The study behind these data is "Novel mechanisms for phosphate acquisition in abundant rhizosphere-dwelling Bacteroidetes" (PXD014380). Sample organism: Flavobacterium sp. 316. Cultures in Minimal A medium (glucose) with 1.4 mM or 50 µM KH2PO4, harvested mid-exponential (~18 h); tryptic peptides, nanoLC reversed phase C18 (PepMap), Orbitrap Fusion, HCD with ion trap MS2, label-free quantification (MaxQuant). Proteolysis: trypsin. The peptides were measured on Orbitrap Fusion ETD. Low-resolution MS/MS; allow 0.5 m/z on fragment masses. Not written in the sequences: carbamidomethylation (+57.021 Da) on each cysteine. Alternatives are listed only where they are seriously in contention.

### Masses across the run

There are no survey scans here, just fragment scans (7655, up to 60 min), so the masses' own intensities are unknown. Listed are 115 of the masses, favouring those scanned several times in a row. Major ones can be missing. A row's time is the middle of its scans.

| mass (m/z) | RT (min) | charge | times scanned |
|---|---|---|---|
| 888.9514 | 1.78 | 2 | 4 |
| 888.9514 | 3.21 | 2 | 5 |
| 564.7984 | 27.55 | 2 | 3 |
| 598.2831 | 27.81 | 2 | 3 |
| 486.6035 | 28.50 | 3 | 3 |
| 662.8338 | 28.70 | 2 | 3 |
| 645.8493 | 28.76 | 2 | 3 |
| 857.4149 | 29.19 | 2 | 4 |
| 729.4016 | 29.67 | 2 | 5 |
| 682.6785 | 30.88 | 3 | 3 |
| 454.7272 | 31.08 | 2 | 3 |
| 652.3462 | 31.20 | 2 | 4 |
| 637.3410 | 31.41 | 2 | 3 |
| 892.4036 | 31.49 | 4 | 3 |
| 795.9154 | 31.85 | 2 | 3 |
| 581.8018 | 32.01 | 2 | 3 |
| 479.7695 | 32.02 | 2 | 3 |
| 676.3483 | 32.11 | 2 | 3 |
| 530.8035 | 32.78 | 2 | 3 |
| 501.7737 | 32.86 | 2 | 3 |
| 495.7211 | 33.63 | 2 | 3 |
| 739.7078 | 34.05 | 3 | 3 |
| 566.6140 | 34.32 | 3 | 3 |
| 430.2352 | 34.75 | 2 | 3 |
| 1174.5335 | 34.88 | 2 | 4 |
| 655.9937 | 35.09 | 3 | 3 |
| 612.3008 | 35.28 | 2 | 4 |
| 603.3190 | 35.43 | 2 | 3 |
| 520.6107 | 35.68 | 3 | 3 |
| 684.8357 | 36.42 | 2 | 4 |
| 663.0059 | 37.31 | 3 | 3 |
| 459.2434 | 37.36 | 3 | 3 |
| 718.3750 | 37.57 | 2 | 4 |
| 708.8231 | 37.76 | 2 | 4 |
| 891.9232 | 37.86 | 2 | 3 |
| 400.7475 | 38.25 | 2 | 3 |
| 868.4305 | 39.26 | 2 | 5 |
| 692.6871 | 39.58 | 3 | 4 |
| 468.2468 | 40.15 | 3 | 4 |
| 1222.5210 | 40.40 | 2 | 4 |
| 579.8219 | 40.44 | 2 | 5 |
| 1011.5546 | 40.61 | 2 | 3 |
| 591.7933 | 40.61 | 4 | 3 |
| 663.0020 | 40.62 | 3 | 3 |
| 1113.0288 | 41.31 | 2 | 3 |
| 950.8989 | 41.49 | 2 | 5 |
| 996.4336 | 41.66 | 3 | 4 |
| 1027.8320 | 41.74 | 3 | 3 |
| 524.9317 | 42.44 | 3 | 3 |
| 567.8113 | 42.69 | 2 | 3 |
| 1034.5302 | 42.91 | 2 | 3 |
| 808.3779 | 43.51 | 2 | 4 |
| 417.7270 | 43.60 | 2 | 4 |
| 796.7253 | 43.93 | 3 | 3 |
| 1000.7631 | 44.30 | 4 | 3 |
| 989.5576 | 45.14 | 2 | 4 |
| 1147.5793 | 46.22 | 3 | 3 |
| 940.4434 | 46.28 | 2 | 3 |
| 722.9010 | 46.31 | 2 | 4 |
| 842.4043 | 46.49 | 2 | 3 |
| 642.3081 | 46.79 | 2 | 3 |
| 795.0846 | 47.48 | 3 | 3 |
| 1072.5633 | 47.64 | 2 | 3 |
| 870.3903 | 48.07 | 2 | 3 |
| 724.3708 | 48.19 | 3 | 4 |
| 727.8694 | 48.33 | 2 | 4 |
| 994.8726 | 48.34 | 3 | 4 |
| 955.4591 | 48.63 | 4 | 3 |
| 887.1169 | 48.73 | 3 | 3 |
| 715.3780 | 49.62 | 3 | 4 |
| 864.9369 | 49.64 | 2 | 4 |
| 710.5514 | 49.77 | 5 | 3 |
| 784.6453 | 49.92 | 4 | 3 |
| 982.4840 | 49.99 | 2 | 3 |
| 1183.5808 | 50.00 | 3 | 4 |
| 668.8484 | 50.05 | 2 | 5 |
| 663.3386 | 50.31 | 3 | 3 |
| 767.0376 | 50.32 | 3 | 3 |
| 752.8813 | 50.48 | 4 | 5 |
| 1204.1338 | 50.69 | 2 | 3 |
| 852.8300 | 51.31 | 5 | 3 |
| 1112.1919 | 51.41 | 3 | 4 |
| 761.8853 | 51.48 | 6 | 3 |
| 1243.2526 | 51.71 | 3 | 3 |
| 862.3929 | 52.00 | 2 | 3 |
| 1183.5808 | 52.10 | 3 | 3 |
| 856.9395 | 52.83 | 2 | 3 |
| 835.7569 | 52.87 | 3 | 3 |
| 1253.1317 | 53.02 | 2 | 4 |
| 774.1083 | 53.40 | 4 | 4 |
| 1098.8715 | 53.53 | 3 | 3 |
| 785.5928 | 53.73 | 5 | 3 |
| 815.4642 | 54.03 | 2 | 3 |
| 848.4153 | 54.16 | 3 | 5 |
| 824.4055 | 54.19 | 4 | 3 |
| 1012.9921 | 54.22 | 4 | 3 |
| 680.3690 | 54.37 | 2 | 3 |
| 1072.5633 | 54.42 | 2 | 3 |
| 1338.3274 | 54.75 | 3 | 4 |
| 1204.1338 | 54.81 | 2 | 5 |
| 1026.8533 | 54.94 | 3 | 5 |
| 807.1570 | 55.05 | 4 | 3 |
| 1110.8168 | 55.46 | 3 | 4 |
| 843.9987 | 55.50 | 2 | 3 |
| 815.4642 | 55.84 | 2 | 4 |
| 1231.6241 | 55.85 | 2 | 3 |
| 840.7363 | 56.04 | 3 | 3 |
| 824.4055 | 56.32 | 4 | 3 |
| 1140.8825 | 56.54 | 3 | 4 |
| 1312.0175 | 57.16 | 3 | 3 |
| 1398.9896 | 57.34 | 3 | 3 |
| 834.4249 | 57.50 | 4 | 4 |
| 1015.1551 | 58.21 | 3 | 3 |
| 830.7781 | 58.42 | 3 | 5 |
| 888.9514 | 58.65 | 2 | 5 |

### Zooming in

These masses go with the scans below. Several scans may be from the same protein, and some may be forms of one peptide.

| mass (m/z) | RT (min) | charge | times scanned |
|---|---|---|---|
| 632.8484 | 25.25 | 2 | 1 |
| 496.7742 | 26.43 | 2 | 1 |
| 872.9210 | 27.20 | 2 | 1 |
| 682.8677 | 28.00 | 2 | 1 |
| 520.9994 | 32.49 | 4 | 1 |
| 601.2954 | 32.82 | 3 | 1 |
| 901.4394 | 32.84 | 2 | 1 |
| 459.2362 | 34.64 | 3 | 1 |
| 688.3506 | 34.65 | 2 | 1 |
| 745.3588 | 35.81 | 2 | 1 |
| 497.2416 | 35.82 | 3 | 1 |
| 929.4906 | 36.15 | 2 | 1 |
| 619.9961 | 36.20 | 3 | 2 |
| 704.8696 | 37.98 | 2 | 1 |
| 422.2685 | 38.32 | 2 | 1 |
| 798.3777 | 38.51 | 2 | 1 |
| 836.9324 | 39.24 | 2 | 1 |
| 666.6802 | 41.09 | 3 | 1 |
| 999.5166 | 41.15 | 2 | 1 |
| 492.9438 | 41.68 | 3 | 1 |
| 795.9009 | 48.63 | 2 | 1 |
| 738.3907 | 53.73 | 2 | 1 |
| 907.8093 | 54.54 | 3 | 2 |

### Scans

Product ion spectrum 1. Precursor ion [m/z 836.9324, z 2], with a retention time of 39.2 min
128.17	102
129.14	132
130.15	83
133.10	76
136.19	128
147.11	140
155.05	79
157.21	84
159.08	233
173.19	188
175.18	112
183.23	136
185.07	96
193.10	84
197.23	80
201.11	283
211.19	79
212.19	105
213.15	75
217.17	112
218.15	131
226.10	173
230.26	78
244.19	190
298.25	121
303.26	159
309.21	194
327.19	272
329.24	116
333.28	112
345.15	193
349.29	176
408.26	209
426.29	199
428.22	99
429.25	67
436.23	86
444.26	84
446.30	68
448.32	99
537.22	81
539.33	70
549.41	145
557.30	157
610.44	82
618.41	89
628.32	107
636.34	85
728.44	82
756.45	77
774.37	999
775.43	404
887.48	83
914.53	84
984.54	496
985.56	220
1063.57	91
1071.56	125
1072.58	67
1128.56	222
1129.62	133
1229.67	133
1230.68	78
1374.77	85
Peaks accounted for: none
Top hit: unidentified

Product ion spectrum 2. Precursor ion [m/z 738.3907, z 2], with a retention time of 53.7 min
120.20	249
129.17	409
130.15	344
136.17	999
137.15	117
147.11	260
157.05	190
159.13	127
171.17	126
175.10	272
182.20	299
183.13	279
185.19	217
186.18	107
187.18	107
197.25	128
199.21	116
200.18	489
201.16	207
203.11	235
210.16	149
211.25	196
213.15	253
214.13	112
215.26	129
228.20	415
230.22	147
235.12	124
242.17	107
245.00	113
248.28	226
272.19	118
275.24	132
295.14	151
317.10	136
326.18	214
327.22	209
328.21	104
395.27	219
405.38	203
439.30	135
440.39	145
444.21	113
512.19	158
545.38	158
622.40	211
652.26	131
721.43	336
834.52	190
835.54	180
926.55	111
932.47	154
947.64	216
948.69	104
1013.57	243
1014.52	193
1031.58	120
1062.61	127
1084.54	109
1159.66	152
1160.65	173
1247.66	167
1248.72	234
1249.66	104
Peaks accounted for:
- 147.11: y1
- 248.28: y2
- 395.27: y3
- 622.40: y5
- 721.43: y6
- 834.52: y7
- 947.64: y8
- 1062.61: y9
- 1159.66: y10
- 203.11: b2
- 317.10: b3
- 129.17: y1-H2O
- 230.22: y2-H2O
- 512.19: b5-NH3
- 175.10: a2
- 120.20: imm(F)
- 948.69: y8 13C
Top hit: SDNPDLLVNIFTK, very high, 99%
Protein: Putative lipoprotein (BB050_00696, A0A444W1B8, Flavobacterium anhuiense)

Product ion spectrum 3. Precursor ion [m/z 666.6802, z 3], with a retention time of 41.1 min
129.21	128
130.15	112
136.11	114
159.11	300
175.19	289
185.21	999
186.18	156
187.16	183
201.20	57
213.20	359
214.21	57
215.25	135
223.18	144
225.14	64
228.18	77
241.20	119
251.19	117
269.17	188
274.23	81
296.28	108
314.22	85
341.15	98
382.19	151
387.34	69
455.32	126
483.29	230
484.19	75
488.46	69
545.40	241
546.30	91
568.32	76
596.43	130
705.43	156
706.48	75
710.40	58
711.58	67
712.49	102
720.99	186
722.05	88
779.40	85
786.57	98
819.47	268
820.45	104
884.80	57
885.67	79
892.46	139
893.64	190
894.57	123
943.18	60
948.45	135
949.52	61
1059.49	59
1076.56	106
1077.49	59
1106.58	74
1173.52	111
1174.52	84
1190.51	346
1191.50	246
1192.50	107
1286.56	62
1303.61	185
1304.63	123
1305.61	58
Peaks accounted for:
- 175.19: y1
- 274.23: y2
- 387.34: y3
- 488.46: y4
- 545.40: y5
- 705.43: y6
- 819.47: y7
- 948.45: y8
- 1076.56: y9
- 1190.51: y10
- 1303.61: y11
- 720.99: y12++
- 786.57: y13++
- 893.64: y15++
- 943.18: y16++
- 213.20: b2
- 314.22: b3
- 1059.49: y9-NH3
- 1286.56: y11-NH3
- 296.28: b3-H2O
- 185.21: a2
- 546.30: y5 13C
- 706.48: y6 13C
- 820.45: y7 13C
- 949.52: y8 13C
- 1077.49: y9 13C
- 1191.50: y10 13C
- 1304.63: y11 13C
Top hit: IVTLMHINQENCGTLVR, very high, 99%
Protein: Lipoprotein (BB050_02990, A0AAC9D1T7, Flavobacterium anhuiense)

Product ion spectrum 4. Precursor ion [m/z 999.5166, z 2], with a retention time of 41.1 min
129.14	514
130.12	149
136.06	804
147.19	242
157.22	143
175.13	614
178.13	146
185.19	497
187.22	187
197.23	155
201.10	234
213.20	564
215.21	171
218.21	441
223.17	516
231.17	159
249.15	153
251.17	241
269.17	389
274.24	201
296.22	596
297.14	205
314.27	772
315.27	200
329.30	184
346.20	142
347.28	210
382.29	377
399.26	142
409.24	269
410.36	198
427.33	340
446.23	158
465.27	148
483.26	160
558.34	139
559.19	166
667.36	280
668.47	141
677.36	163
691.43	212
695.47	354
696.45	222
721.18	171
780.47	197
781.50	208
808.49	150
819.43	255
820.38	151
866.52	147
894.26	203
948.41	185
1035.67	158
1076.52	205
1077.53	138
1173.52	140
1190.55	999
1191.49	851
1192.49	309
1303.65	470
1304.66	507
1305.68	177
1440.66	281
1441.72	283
Same neutral mass as scan 3, at another charge and at about the same time. The peaks in common include scan 3's b3, y1, y2, y7, y8, y9, y10 and y11.
Peaks accounted for:
- 175.13: y1
- 274.24: y2
- 819.43: y7
- 948.41: y8
- 1076.52: y9
- 1190.55: y10
- 1303.65: y11
- 1440.66: y12
- 213.20: b2
- 314.27: b3
- 427.33: b4
- 558.34: b5
- 695.47: b6
- 808.49: b7
- 1173.52: y10-NH3
- 296.22: b3-H2O
- 409.24: b4-H2O
- 677.36: b6-H2O
- 185.19: a2
- 399.26: a4
- 667.36: a6
- 780.47: a7
- 820.38: y7 13C
- 1077.53: y9 13C
- 1191.49: y10 13C
- 1441.72: y12 13C
Top hit: IVTLMHINQENCGTLVR, very high, 99%
Protein: Lipoprotein (BB050_02990, A0AAC9D1T7, Flavobacterium anhuiense)

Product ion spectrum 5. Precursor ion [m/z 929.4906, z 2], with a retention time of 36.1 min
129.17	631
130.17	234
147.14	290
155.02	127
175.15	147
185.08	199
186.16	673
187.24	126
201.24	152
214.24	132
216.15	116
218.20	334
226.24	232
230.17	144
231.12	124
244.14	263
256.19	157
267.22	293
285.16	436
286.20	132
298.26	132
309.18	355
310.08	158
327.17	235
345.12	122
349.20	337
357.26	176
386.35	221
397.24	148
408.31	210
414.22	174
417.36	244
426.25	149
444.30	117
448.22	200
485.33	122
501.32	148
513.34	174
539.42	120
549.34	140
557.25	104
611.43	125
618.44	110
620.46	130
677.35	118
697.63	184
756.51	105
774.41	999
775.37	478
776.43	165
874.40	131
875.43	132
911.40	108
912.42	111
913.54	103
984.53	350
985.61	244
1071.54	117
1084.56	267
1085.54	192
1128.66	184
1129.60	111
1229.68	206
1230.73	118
Peaks accounted for: none
Top hit: unidentified

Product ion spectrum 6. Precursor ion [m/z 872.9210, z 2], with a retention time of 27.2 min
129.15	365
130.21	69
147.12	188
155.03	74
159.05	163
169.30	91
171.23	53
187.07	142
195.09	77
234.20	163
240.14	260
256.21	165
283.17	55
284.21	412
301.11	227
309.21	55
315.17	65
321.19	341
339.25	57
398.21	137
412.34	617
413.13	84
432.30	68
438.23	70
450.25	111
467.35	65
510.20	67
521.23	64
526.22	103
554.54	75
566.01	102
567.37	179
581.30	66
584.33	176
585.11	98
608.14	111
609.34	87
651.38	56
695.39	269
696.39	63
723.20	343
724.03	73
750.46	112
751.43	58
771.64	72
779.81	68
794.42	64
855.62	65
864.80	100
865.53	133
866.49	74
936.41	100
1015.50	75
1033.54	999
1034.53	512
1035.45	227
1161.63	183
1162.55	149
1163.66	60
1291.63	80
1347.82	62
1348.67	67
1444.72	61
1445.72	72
Peaks accounted for: none
Top hit: unknown

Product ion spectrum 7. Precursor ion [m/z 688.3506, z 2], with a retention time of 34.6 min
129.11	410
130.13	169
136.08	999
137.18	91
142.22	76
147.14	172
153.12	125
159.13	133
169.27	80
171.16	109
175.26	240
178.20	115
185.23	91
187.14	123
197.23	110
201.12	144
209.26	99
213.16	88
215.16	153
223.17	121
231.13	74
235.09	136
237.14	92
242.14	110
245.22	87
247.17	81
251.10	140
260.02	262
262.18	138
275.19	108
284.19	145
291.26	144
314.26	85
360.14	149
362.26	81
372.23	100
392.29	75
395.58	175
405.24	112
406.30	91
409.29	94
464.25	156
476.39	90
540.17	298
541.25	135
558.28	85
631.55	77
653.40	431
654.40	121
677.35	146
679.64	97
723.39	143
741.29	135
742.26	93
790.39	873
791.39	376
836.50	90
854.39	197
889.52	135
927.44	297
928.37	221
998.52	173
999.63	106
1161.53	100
Peaks accounted for:
- 175.26: y1
- 262.18: y2
- 409.29: y3
- 540.17: y4
- 653.40: y5
- 790.39: y6
- 927.44: y7
- 464.25: y7++
- 998.52: y8
- 1161.53: y9
- 215.16: b2
- 723.39: b6
- 836.50: b7
- 392.29: y3-NH3
- 197.23: b2-H2O
- 360.14: b3-H2O
- 187.14: a2
- 679.64: p-H2O++
- 136.08: imm(Y)
- 541.25: y4 13C
- 654.40: y5 13C
- 791.39: y6 13C
- 928.37: y7 13C
- 999.63: y8 13C
Top hit: LTYAHHIMFSR, very high, 99%
Protein: Type IX secretion system membrane protein, PorP/SprF family (SAMN02927916_0214, A0ABY0M5H5, Flavobacterium anhuiense)

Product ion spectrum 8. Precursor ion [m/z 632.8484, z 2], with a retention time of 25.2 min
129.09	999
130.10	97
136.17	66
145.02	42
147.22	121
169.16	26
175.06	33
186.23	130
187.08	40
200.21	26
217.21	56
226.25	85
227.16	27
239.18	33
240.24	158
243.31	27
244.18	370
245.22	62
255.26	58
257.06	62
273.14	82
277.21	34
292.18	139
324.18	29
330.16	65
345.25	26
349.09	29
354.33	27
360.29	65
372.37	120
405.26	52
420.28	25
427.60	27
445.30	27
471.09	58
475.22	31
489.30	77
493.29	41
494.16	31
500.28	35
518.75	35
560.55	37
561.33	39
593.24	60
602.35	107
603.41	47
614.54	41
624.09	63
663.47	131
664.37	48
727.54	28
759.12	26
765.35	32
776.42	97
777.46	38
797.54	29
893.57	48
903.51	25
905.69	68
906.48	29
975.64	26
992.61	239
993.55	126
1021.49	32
Peaks accounted for:
- 147.22: y1
- 244.18: y2
- 372.37: y3
- 663.47: y5
- 776.42: y6
- 905.69: y7
- 992.61: y8
- 273.14: b3
- 360.29: b4
- 489.30: b5
- 602.35: b6
- 765.35: b7
- 893.57: b8
- 129.09: y1-H2O
- 226.25: y2-H2O
- 354.33: y3-H2O
- 975.64: y8-NH3
- 255.26: b3-H2O
- 136.17: imm(Y)
- 603.41: b6 13C
- 664.37: y5 13C
- 777.46: y6 13C
- 993.55: y8 13C
Top hit: SGKSEIYQKPK, very high, 99%
Protein: prolyl oligopeptidase (f1pep1, A0AAC9CYC7, Flavobacterium anhuiense)

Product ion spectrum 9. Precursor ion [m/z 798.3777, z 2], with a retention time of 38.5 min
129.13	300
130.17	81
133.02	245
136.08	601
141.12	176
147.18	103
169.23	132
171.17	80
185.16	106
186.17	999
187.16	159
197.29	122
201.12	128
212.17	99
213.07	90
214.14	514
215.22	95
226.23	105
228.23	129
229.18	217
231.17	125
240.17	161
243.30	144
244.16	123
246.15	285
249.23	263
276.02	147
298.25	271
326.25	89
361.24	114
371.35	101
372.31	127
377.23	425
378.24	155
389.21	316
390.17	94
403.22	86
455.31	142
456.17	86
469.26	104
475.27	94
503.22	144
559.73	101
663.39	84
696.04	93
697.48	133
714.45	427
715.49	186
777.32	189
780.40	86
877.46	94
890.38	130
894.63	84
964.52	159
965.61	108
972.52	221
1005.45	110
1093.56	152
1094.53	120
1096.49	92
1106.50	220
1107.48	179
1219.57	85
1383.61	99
Peaks accounted for: none
Top hit: no confident match

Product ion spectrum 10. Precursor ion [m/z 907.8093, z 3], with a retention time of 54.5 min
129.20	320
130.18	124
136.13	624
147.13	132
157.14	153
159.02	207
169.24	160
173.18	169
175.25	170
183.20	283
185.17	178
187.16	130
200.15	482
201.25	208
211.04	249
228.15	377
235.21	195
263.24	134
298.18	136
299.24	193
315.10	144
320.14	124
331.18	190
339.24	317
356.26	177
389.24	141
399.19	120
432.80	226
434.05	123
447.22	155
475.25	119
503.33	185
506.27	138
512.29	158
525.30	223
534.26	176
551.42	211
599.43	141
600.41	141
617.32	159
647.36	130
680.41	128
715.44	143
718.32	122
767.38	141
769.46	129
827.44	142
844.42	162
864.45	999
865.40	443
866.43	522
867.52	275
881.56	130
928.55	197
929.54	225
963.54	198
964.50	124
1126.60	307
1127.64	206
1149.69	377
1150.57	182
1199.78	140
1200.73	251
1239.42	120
Peaks accounted for:
- 147.13: y1
- 331.18: y3
- 551.42: y5
- 680.41: y6
- 767.38: y7
- 864.45: y8
- 432.80: y8++
- 963.54: y9
- 1126.60: y10
- 228.15: b2
- 299.24: b3
- 356.26: b4
- 503.33: b5
- 715.44: b7
- 844.42: b8
- 929.54: b18++
- 129.20: y1-H2O
- 339.24: b4-NH3
- 827.44: b8-NH3
- 475.25: a5
- 200.15: a2 or y2-H2O
- 136.13: imm(Y)
- 865.40: y8 13C
- 964.50: y9 13C
- 1127.64: y10 13C
Top hit: NIAGFLVEPIQGEAGVYVPSEGYLAK, very high, 99%
Protein: ornithine aminotransferase (SAMN02927916_2659, A0ABY0LT65, Flavobacterium anhuiense)

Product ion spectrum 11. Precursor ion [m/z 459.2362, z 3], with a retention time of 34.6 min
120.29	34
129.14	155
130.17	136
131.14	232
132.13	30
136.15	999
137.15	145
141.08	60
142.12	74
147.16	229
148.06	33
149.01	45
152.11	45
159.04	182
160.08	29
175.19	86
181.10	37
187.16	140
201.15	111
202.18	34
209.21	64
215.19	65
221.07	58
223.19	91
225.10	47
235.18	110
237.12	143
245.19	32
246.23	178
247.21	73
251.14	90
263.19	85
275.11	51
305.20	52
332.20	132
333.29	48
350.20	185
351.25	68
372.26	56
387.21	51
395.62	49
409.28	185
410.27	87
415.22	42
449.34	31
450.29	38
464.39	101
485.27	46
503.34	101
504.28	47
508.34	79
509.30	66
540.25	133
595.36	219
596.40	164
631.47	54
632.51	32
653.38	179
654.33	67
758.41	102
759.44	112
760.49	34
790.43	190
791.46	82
Same neutral mass as scan 7, in a different charge state and at about the same time. The peaks in common include scan 7's b2, y1, y3, y4, y5, y6 and y7++.
Peaks accounted for:
- 175.19: y1
- 409.28: y3
- 540.25: y4
- 653.38: y5
- 790.43: y6
- 464.39: y7++
- 215.19: b2
- 449.34: b4
- 245.19: y2-NH3
- 187.16: a2
- 350.20: a3
- 136.15: imm(Y)
- 654.33: y5 13C
- 791.46: y6 13C
Top hit: LTYAHHIMFSR, very high, 99%
Protein: Type IX secretion system membrane protein, PorP/SprF family (SAMN02927916_0214, A0ABY0M5H5, Flavobacterium anhuiense)

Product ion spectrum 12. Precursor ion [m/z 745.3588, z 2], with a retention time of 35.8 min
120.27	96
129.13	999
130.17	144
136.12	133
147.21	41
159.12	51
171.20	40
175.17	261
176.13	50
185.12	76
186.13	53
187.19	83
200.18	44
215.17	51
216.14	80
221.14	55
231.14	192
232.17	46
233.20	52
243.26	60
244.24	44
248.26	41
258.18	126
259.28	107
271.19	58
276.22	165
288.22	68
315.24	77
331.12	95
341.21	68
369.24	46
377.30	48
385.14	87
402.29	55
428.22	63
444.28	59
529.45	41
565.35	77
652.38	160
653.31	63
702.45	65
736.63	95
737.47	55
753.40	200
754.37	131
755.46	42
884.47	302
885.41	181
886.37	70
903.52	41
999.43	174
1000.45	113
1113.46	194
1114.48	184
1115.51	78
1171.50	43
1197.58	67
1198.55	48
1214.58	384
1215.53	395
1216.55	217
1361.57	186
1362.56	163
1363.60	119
Peaks accounted for:
- 175.17: y1
- 288.22: y2
- 402.29: y3
- 565.35: y4
- 652.38: y5
- 753.40: y6
- 884.47: y7
- 999.43: y8
- 1113.46: y9
- 1214.58: y10
- 1361.57: y11
- 276.22: b2
- 377.30: b3
- 271.19: y2-NH3
- 1197.58: y10-NH3
- 258.18: b2-H2O
- 248.26: a2
- 736.63: p-H2O++
- 120.27: imm(F)
- 136.12: imm(Y)
- 653.31: y5 13C
- 885.41: y7 13C
- 1000.45: y8 13C
- 1198.55: y10-NH3 13C
- 1362.56: y11 13C
Top hit: KFTNDMTSYNLR, very high, 99%
Protein: TonB-dependent receptor, plug (NU08_2201, A0A444VYC0, Flavobacterium anhuiense)

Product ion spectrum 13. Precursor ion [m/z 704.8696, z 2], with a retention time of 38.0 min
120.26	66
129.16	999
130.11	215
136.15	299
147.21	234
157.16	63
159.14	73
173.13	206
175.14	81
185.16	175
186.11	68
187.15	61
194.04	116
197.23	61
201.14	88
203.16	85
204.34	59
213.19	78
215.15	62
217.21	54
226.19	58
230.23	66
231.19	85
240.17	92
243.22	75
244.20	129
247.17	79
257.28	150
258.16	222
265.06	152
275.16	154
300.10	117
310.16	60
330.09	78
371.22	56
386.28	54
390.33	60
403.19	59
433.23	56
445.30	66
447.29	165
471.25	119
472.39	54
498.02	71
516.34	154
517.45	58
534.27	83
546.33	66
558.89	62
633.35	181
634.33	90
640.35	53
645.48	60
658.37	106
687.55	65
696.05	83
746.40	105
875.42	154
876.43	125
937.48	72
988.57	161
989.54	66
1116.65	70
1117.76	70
Peaks accounted for:
- 147.21: y1
- 390.33: y3
- 447.29: y4
- 546.33: y5
- 633.35: y6
- 746.40: y7
- 875.42: y8
- 988.57: y9
- 640.35: y11++
- 534.27: b4
- 129.16: y1-H2O
- 257.28: y2-H2O
- 258.16: y2-NH3
- 403.19: b3-H2O
- 516.34: b4-H2O
- 645.48: b5-H2O
- 265.06: a2
- 275.16: y2 or b2-H2O
- 696.05: p-H2O++
- 136.15: imm(Y)
- 517.45: b4-H2O 13C
- 634.33: y6 13C
- 989.54: y9 13C
Top hit: EYKLEISVGDQK, very high, 99%
Protein: DUF2874 domain containing protein (SAMN02927916_4237, A0ABY0M2P8, Flavobacterium anhuiense)

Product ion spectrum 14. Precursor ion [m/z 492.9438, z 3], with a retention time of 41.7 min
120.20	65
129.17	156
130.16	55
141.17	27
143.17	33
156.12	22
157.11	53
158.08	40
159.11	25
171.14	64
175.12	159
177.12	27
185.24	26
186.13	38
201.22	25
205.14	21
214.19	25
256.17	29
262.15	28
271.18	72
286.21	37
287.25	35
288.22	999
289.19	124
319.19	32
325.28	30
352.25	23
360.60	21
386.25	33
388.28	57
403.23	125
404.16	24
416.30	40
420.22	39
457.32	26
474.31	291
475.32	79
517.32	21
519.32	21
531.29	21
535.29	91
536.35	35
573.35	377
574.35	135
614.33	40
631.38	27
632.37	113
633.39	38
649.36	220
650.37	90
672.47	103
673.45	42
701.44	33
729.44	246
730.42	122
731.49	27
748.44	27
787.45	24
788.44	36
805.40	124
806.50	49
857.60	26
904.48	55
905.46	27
Peaks accounted for:
- 175.12: y1
- 288.22: y2
- 403.23: y3
- 474.31: y4
- 573.35: y5
- 672.47: y6
- 729.44: y7
- 388.28: b4
- 535.29: b5
- 649.36: b6
- 748.44: b7
- 805.40: b8
- 904.48: b9
- 271.18: y2-NH3
- 386.25: y3-NH3
- 517.32: b5-H2O
- 632.37: b6-NH3
- 787.45: b8-H2O
- 120.20: imm(F)
- 404.16: y3 13C
- 475.32: y4 13C
- 574.35: y5 13C
- 633.39: b6-NH3 13C
- 650.37: b6 13C
- 673.45: y6 13C
- 806.50: b8 13C
- 905.46: b9 13C
Top hit: KTTGFNVGVVADLR, very high, 99%
Protein: Outer membrane protein beta-barrel domain-containing protein (BB050_01152, A0AAC9D0P6, Flavobacterium anhuiense)

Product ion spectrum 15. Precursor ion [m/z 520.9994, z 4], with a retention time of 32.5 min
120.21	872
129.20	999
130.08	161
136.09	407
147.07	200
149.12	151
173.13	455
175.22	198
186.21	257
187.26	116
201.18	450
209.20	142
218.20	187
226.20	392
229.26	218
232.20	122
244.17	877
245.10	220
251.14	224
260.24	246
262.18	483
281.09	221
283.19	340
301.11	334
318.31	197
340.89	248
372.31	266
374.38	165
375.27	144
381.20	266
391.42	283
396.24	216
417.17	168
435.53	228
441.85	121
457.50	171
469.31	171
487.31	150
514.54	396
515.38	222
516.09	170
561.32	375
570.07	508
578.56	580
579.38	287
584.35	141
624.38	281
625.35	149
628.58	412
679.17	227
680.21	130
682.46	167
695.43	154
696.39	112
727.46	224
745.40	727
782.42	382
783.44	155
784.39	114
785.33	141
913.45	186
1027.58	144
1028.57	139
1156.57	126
Peaks accounted for:
- 147.07: y1
- 244.17: y2
- 372.31: y3
- 487.31: y4
- 624.38: y5
- 695.43: y6
- 913.45: y8
- 457.50: y8++
- 1027.58: y9
- 514.54: y9++
- 1156.57: y10
- 578.56: y10++
- 628.58: y11++
- 679.17: y12++
- 186.21: b2
- 301.11: b3
- 129.20: y1-H2O
- 226.20: y2-H2O
- 469.31: y4-H2O
- 283.19: b3-H2O
- 120.21: imm(F)
- 136.09: imm(Y)
- 625.35: y5 13C
Top hit: GKDYNFTVENM[Oxidation]AAHDKPK, very high, 99%
Protein: Putative outermembrane protein (NU08_4469, A0A444VSC7, Flavobacterium anhuiense)

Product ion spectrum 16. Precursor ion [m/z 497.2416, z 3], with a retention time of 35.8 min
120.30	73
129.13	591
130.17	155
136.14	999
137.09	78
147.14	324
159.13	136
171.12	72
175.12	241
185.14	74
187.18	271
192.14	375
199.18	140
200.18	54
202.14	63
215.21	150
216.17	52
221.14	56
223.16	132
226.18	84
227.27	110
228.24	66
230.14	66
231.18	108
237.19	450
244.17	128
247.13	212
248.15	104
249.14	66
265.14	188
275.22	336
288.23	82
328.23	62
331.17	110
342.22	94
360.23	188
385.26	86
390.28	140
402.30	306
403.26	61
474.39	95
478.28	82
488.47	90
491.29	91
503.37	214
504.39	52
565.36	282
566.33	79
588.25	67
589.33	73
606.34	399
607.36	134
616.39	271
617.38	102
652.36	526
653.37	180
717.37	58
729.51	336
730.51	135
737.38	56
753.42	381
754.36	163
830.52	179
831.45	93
The same neutral mass as scan 12, in a different charge state and at about the same time. Recurring here: that scan's y1, y2, y3, y4, y5 and y6.
Peaks accounted for:
- 175.12: y1
- 288.23: y2
- 402.30: y3
- 565.36: y4
- 652.36: y5
- 753.42: y6
- 491.29: b4
- 606.34: b5
- 737.38: b6
- 385.26: y3-NH3
- 588.25: b5-H2O
- 589.33: b5-NH3
- 360.23: b3-NH3 or b6-H2O++
- 136.14: imm(Y)
- 403.26: y3 13C
- 566.33: y4 13C
- 607.36: b5 13C
- 653.37: y5 13C
- 754.36: y6 13C
Top hit: KFTNDMTSYNLR, very high, 99%
Protein: TonB-dependent receptor, plug (NU08_2201, A0A444VYC0, Flavobacterium anhuiense)

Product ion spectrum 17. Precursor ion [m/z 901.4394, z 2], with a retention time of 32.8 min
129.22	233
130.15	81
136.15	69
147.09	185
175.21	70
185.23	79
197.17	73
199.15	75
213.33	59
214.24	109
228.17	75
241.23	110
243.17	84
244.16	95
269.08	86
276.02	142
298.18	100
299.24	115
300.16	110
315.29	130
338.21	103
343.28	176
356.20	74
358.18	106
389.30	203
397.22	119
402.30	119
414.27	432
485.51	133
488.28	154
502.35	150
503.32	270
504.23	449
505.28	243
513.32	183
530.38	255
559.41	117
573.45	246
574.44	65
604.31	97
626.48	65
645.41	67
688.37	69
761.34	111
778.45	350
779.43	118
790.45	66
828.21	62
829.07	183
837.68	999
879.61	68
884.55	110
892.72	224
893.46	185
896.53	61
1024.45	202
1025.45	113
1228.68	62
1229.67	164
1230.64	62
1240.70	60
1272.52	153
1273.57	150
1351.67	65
Peaks accounted for: none
Top hit: unidentified

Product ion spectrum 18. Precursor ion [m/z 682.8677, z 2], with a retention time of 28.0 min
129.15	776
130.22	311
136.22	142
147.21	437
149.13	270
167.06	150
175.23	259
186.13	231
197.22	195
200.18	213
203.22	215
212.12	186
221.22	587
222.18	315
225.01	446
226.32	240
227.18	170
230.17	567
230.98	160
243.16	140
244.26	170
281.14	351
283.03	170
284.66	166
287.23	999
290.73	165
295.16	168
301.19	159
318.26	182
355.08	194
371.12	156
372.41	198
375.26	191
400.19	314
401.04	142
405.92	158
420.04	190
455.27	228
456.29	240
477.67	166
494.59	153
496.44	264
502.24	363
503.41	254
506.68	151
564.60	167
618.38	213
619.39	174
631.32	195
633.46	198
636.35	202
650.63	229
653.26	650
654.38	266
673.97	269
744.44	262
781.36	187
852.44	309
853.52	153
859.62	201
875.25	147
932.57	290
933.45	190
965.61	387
Peaks accounted for:
- 147.21: y1
- 318.26: y3
- 455.27: y4
- 653.26: y6
- 781.36: y7
- 852.44: y8
- 965.61: y9
- 230.17: b2
- 287.23: b3
- 400.19: b4
- 129.15: y1-H2O
- 243.16: y2-H2O
- 301.19: y3-NH3
- 636.35: y6-NH3
- 212.12: b2-H2O
- 673.97: p-H2O++
- 654.38: y6 13C
- 853.52: y8 13C
Top hit: DNGLLAKPTHGNK, very high, 99%
Protein: ornithine aminotransferase (SAMN02927916_2659, A0ABY0LT65, Flavobacterium anhuiense)

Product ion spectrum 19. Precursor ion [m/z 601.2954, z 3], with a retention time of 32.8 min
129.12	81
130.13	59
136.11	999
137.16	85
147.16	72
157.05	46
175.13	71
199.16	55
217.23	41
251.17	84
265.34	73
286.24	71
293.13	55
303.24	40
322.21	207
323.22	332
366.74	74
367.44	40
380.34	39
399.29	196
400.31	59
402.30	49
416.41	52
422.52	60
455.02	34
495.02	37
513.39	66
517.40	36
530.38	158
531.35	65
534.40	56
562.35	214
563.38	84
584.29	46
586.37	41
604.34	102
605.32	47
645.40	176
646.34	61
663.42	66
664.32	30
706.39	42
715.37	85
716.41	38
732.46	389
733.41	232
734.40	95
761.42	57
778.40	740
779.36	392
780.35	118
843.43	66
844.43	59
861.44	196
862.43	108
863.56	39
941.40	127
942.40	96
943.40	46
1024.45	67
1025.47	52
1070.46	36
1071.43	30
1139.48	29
Peaks accounted for: none
Top hit: unassigned

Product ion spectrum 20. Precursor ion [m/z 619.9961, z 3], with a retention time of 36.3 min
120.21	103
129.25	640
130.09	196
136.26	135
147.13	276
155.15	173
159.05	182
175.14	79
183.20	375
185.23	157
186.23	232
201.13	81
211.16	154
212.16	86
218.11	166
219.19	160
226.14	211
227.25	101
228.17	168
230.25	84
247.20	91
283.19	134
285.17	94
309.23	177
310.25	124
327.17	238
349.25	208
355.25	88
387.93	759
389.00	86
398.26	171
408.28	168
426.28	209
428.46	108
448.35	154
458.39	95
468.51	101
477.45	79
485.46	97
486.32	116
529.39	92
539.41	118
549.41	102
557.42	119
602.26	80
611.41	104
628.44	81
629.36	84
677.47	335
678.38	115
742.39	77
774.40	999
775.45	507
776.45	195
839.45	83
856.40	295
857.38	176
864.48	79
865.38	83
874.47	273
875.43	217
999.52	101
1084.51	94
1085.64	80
Peaks accounted for: none
Top hit: no confident match

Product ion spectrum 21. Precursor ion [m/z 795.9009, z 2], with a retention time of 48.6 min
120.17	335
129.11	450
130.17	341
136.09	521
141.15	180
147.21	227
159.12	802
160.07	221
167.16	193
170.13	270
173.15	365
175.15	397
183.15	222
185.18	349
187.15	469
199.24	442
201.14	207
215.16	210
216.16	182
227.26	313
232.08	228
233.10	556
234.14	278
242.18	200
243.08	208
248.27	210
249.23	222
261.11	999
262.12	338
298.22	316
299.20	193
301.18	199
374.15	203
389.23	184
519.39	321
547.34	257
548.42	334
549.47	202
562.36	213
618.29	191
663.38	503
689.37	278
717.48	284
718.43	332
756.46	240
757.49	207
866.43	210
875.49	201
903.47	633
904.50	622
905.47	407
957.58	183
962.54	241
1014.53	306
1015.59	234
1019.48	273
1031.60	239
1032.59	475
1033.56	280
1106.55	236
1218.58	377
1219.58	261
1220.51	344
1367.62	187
Peaks accounted for:
- 175.15: y1
- 389.23: y3
- 547.34: y5
- 717.48: y7
- 903.47: y9
- 1031.60: y10
- 261.11: b2
- 374.15: b3
- 243.08: b2-H2O
- 233.10: a2
- 159.12: imm(W)
Top hit: EMIWQGEGIGTLTR, very high, 99%
Protein: Putative lipoprotein (BB050_00696, A0A444W1B8, Flavobacterium anhuiense)

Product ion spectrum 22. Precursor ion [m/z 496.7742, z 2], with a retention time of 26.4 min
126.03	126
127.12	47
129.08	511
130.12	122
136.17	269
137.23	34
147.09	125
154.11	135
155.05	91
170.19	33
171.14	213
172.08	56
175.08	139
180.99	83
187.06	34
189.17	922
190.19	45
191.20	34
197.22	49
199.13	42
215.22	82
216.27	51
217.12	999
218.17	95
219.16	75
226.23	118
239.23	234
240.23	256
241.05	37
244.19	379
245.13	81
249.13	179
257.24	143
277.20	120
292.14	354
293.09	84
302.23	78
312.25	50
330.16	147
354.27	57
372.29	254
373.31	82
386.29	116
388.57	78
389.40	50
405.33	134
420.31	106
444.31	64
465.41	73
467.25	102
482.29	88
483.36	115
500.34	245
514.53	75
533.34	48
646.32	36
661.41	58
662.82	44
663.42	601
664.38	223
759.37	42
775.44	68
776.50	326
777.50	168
Relative to scan 8, the neutral mass is about 272.15 Da lighter. The peaks in common include that scan's y1, y2, y3, y5 and y6. Shifted by that mass: that scan's b5 to 217.12 (b2 here), b6 to 330.16 (b3 here).
Peaks accounted for:
- 147.09: y1
- 244.19: y2
- 372.29: y3
- 500.34: y4
- 663.42: y5
- 776.50: y6
- 217.12: b2
- 330.16: b3
- 129.08: y1-H2O
- 226.23: y2-H2O
- 354.27: y3-H2O
- 483.36: y4-NH3
- 646.32: y5-NH3
- 759.37: y6-NH3
- 199.13: b2-H2O
- 312.25: b3-H2O
- 189.17: a2
- 302.23: a3
- 136.17: imm(Y)
- 373.31: y3 13C
- 664.38: y5 13C
- 777.50: y6 13C
Top hit: SEIYQKPK, very high, 99%
Protein: prolyl oligopeptidase (f1pep1, A0AAC9CYC7, Flavobacterium anhuiense)

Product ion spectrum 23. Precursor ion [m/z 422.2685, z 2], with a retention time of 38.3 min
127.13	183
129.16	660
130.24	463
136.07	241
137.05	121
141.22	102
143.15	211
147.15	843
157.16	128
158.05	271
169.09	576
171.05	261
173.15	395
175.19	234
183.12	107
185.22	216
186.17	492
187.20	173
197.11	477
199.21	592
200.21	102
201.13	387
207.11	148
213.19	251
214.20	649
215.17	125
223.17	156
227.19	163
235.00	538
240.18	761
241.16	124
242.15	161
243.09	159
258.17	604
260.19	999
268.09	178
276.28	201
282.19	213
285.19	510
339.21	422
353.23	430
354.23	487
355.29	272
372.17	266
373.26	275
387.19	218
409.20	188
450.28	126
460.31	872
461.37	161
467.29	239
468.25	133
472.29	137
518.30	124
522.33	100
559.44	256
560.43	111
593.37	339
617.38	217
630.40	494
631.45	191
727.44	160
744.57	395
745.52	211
Peaks accounted for:
- 147.15: y1
- 260.19: y2
- 373.26: y3
- 460.31: y4
- 559.44: y5
- 630.40: y6
- 744.57: y7
- 214.20: b2
- 285.19: b3
- 129.16: y1-H2O
- 242.15: y2-H2O
- 727.44: y7-NH3
- 197.11: b2-NH3
- 268.09: b3-NH3
- 186.17: a2
- 461.37: y4 13C
- 560.43: y5 13C
- 631.45: y6 13C
- 745.52: y7 13C
Top hit: VNAVSILK, very high, 99%
Protein: Bifunctional aldehyde dehydrogenase/enoyl-CoA hydratase (NU08_0751, A0A444W247, Flavobacterium anhuiense)

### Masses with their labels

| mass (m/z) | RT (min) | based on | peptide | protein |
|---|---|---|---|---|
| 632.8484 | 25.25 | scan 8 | SGKSEIYQKPK | f1pep1 |
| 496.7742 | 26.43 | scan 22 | SEIYQKPK | f1pep1 |
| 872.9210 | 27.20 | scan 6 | unknown | - |
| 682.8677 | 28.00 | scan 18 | DNGLLAKPTHGNK | ornithine aminotransferase (A0ABY0LT65) |
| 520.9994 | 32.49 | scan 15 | GKDYNFTVENM[Oxidation]AAHDKPK | Putative outermembrane protein (A0A444VSC7) |
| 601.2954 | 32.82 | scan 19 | unknown | - |
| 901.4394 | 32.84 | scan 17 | unknown | - |
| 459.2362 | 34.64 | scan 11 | LTYAHHIMFSR | Type IX secretion system membrane protein, PorP/SprF family (A0ABY0M5H5) |
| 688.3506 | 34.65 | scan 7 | LTYAHHIMFSR | Type IX secretion system membrane protein, PorP/SprF family (A0ABY0M5H5) |
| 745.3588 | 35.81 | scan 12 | KFTNDMTSYNLR | TonB-dependent receptor, plug (A0A444VYC0) |
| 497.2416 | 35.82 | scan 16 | KFTNDMTSYNLR | TonB-dependent receptor, plug (A0A444VYC0) |
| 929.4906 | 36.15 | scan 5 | unknown | - |
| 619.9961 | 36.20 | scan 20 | unknown | - |
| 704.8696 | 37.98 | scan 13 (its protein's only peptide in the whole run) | EYKLEISVGDQK | DUF2874 domain containing protein (A0ABY0M2P8) (rests on one peptide) |
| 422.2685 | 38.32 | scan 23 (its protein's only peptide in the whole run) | VNAVSILK | Bifunctional aldehyde dehydrogenase/enoyl-CoA hydratase (A0A444W247) (rests on one peptide) |
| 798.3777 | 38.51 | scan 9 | unknown | - |
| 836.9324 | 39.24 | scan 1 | unknown | - |
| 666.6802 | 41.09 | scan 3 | IVTLMHINQENCGTLVR | Lipoprotein (A0AAC9D1T7) |
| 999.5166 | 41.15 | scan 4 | IVTLMHINQENCGTLVR | Lipoprotein (A0AAC9D1T7) |
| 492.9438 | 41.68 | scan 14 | KTTGFNVGVVADLR | Outer membrane protein beta-barrel domain-containing protein (A0AAC9D0P6) |
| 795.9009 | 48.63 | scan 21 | EMIWQGEGIGTLTR | Putative lipoprotein (A0A444W1B8) |
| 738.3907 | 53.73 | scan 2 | SDNPDLLVNIFTK | Putative lipoprotein (A0A444W1B8) |
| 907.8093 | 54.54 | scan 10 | NIAGFLVEPIQGEAGVYVPSEGYLAK | ornithine aminotransferase (A0ABY0LT65) |

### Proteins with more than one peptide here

- Scans 2 and 21: 2 peptides of Putative lipoprotein (BB050_00696, A0A444W1B8, Flavobacterium anhuiense). These scans cover residues 75-87 and 140-153 of its 178 residues.
- Scans 8 and 22: 2 peptides of prolyl oligopeptidase (f1pep1, A0AAC9CYC7, Flavobacterium anhuiense). These scans cover residues 415-425 of its 702 residues.
- Scans 10 and 18: 2 peptides of ornithine aminotransferase (SAMN02927916_2659, A0ABY0LT65, Flavobacterium anhuiense). These scans cover residues 196-221 and 375-387 of its 416 residues.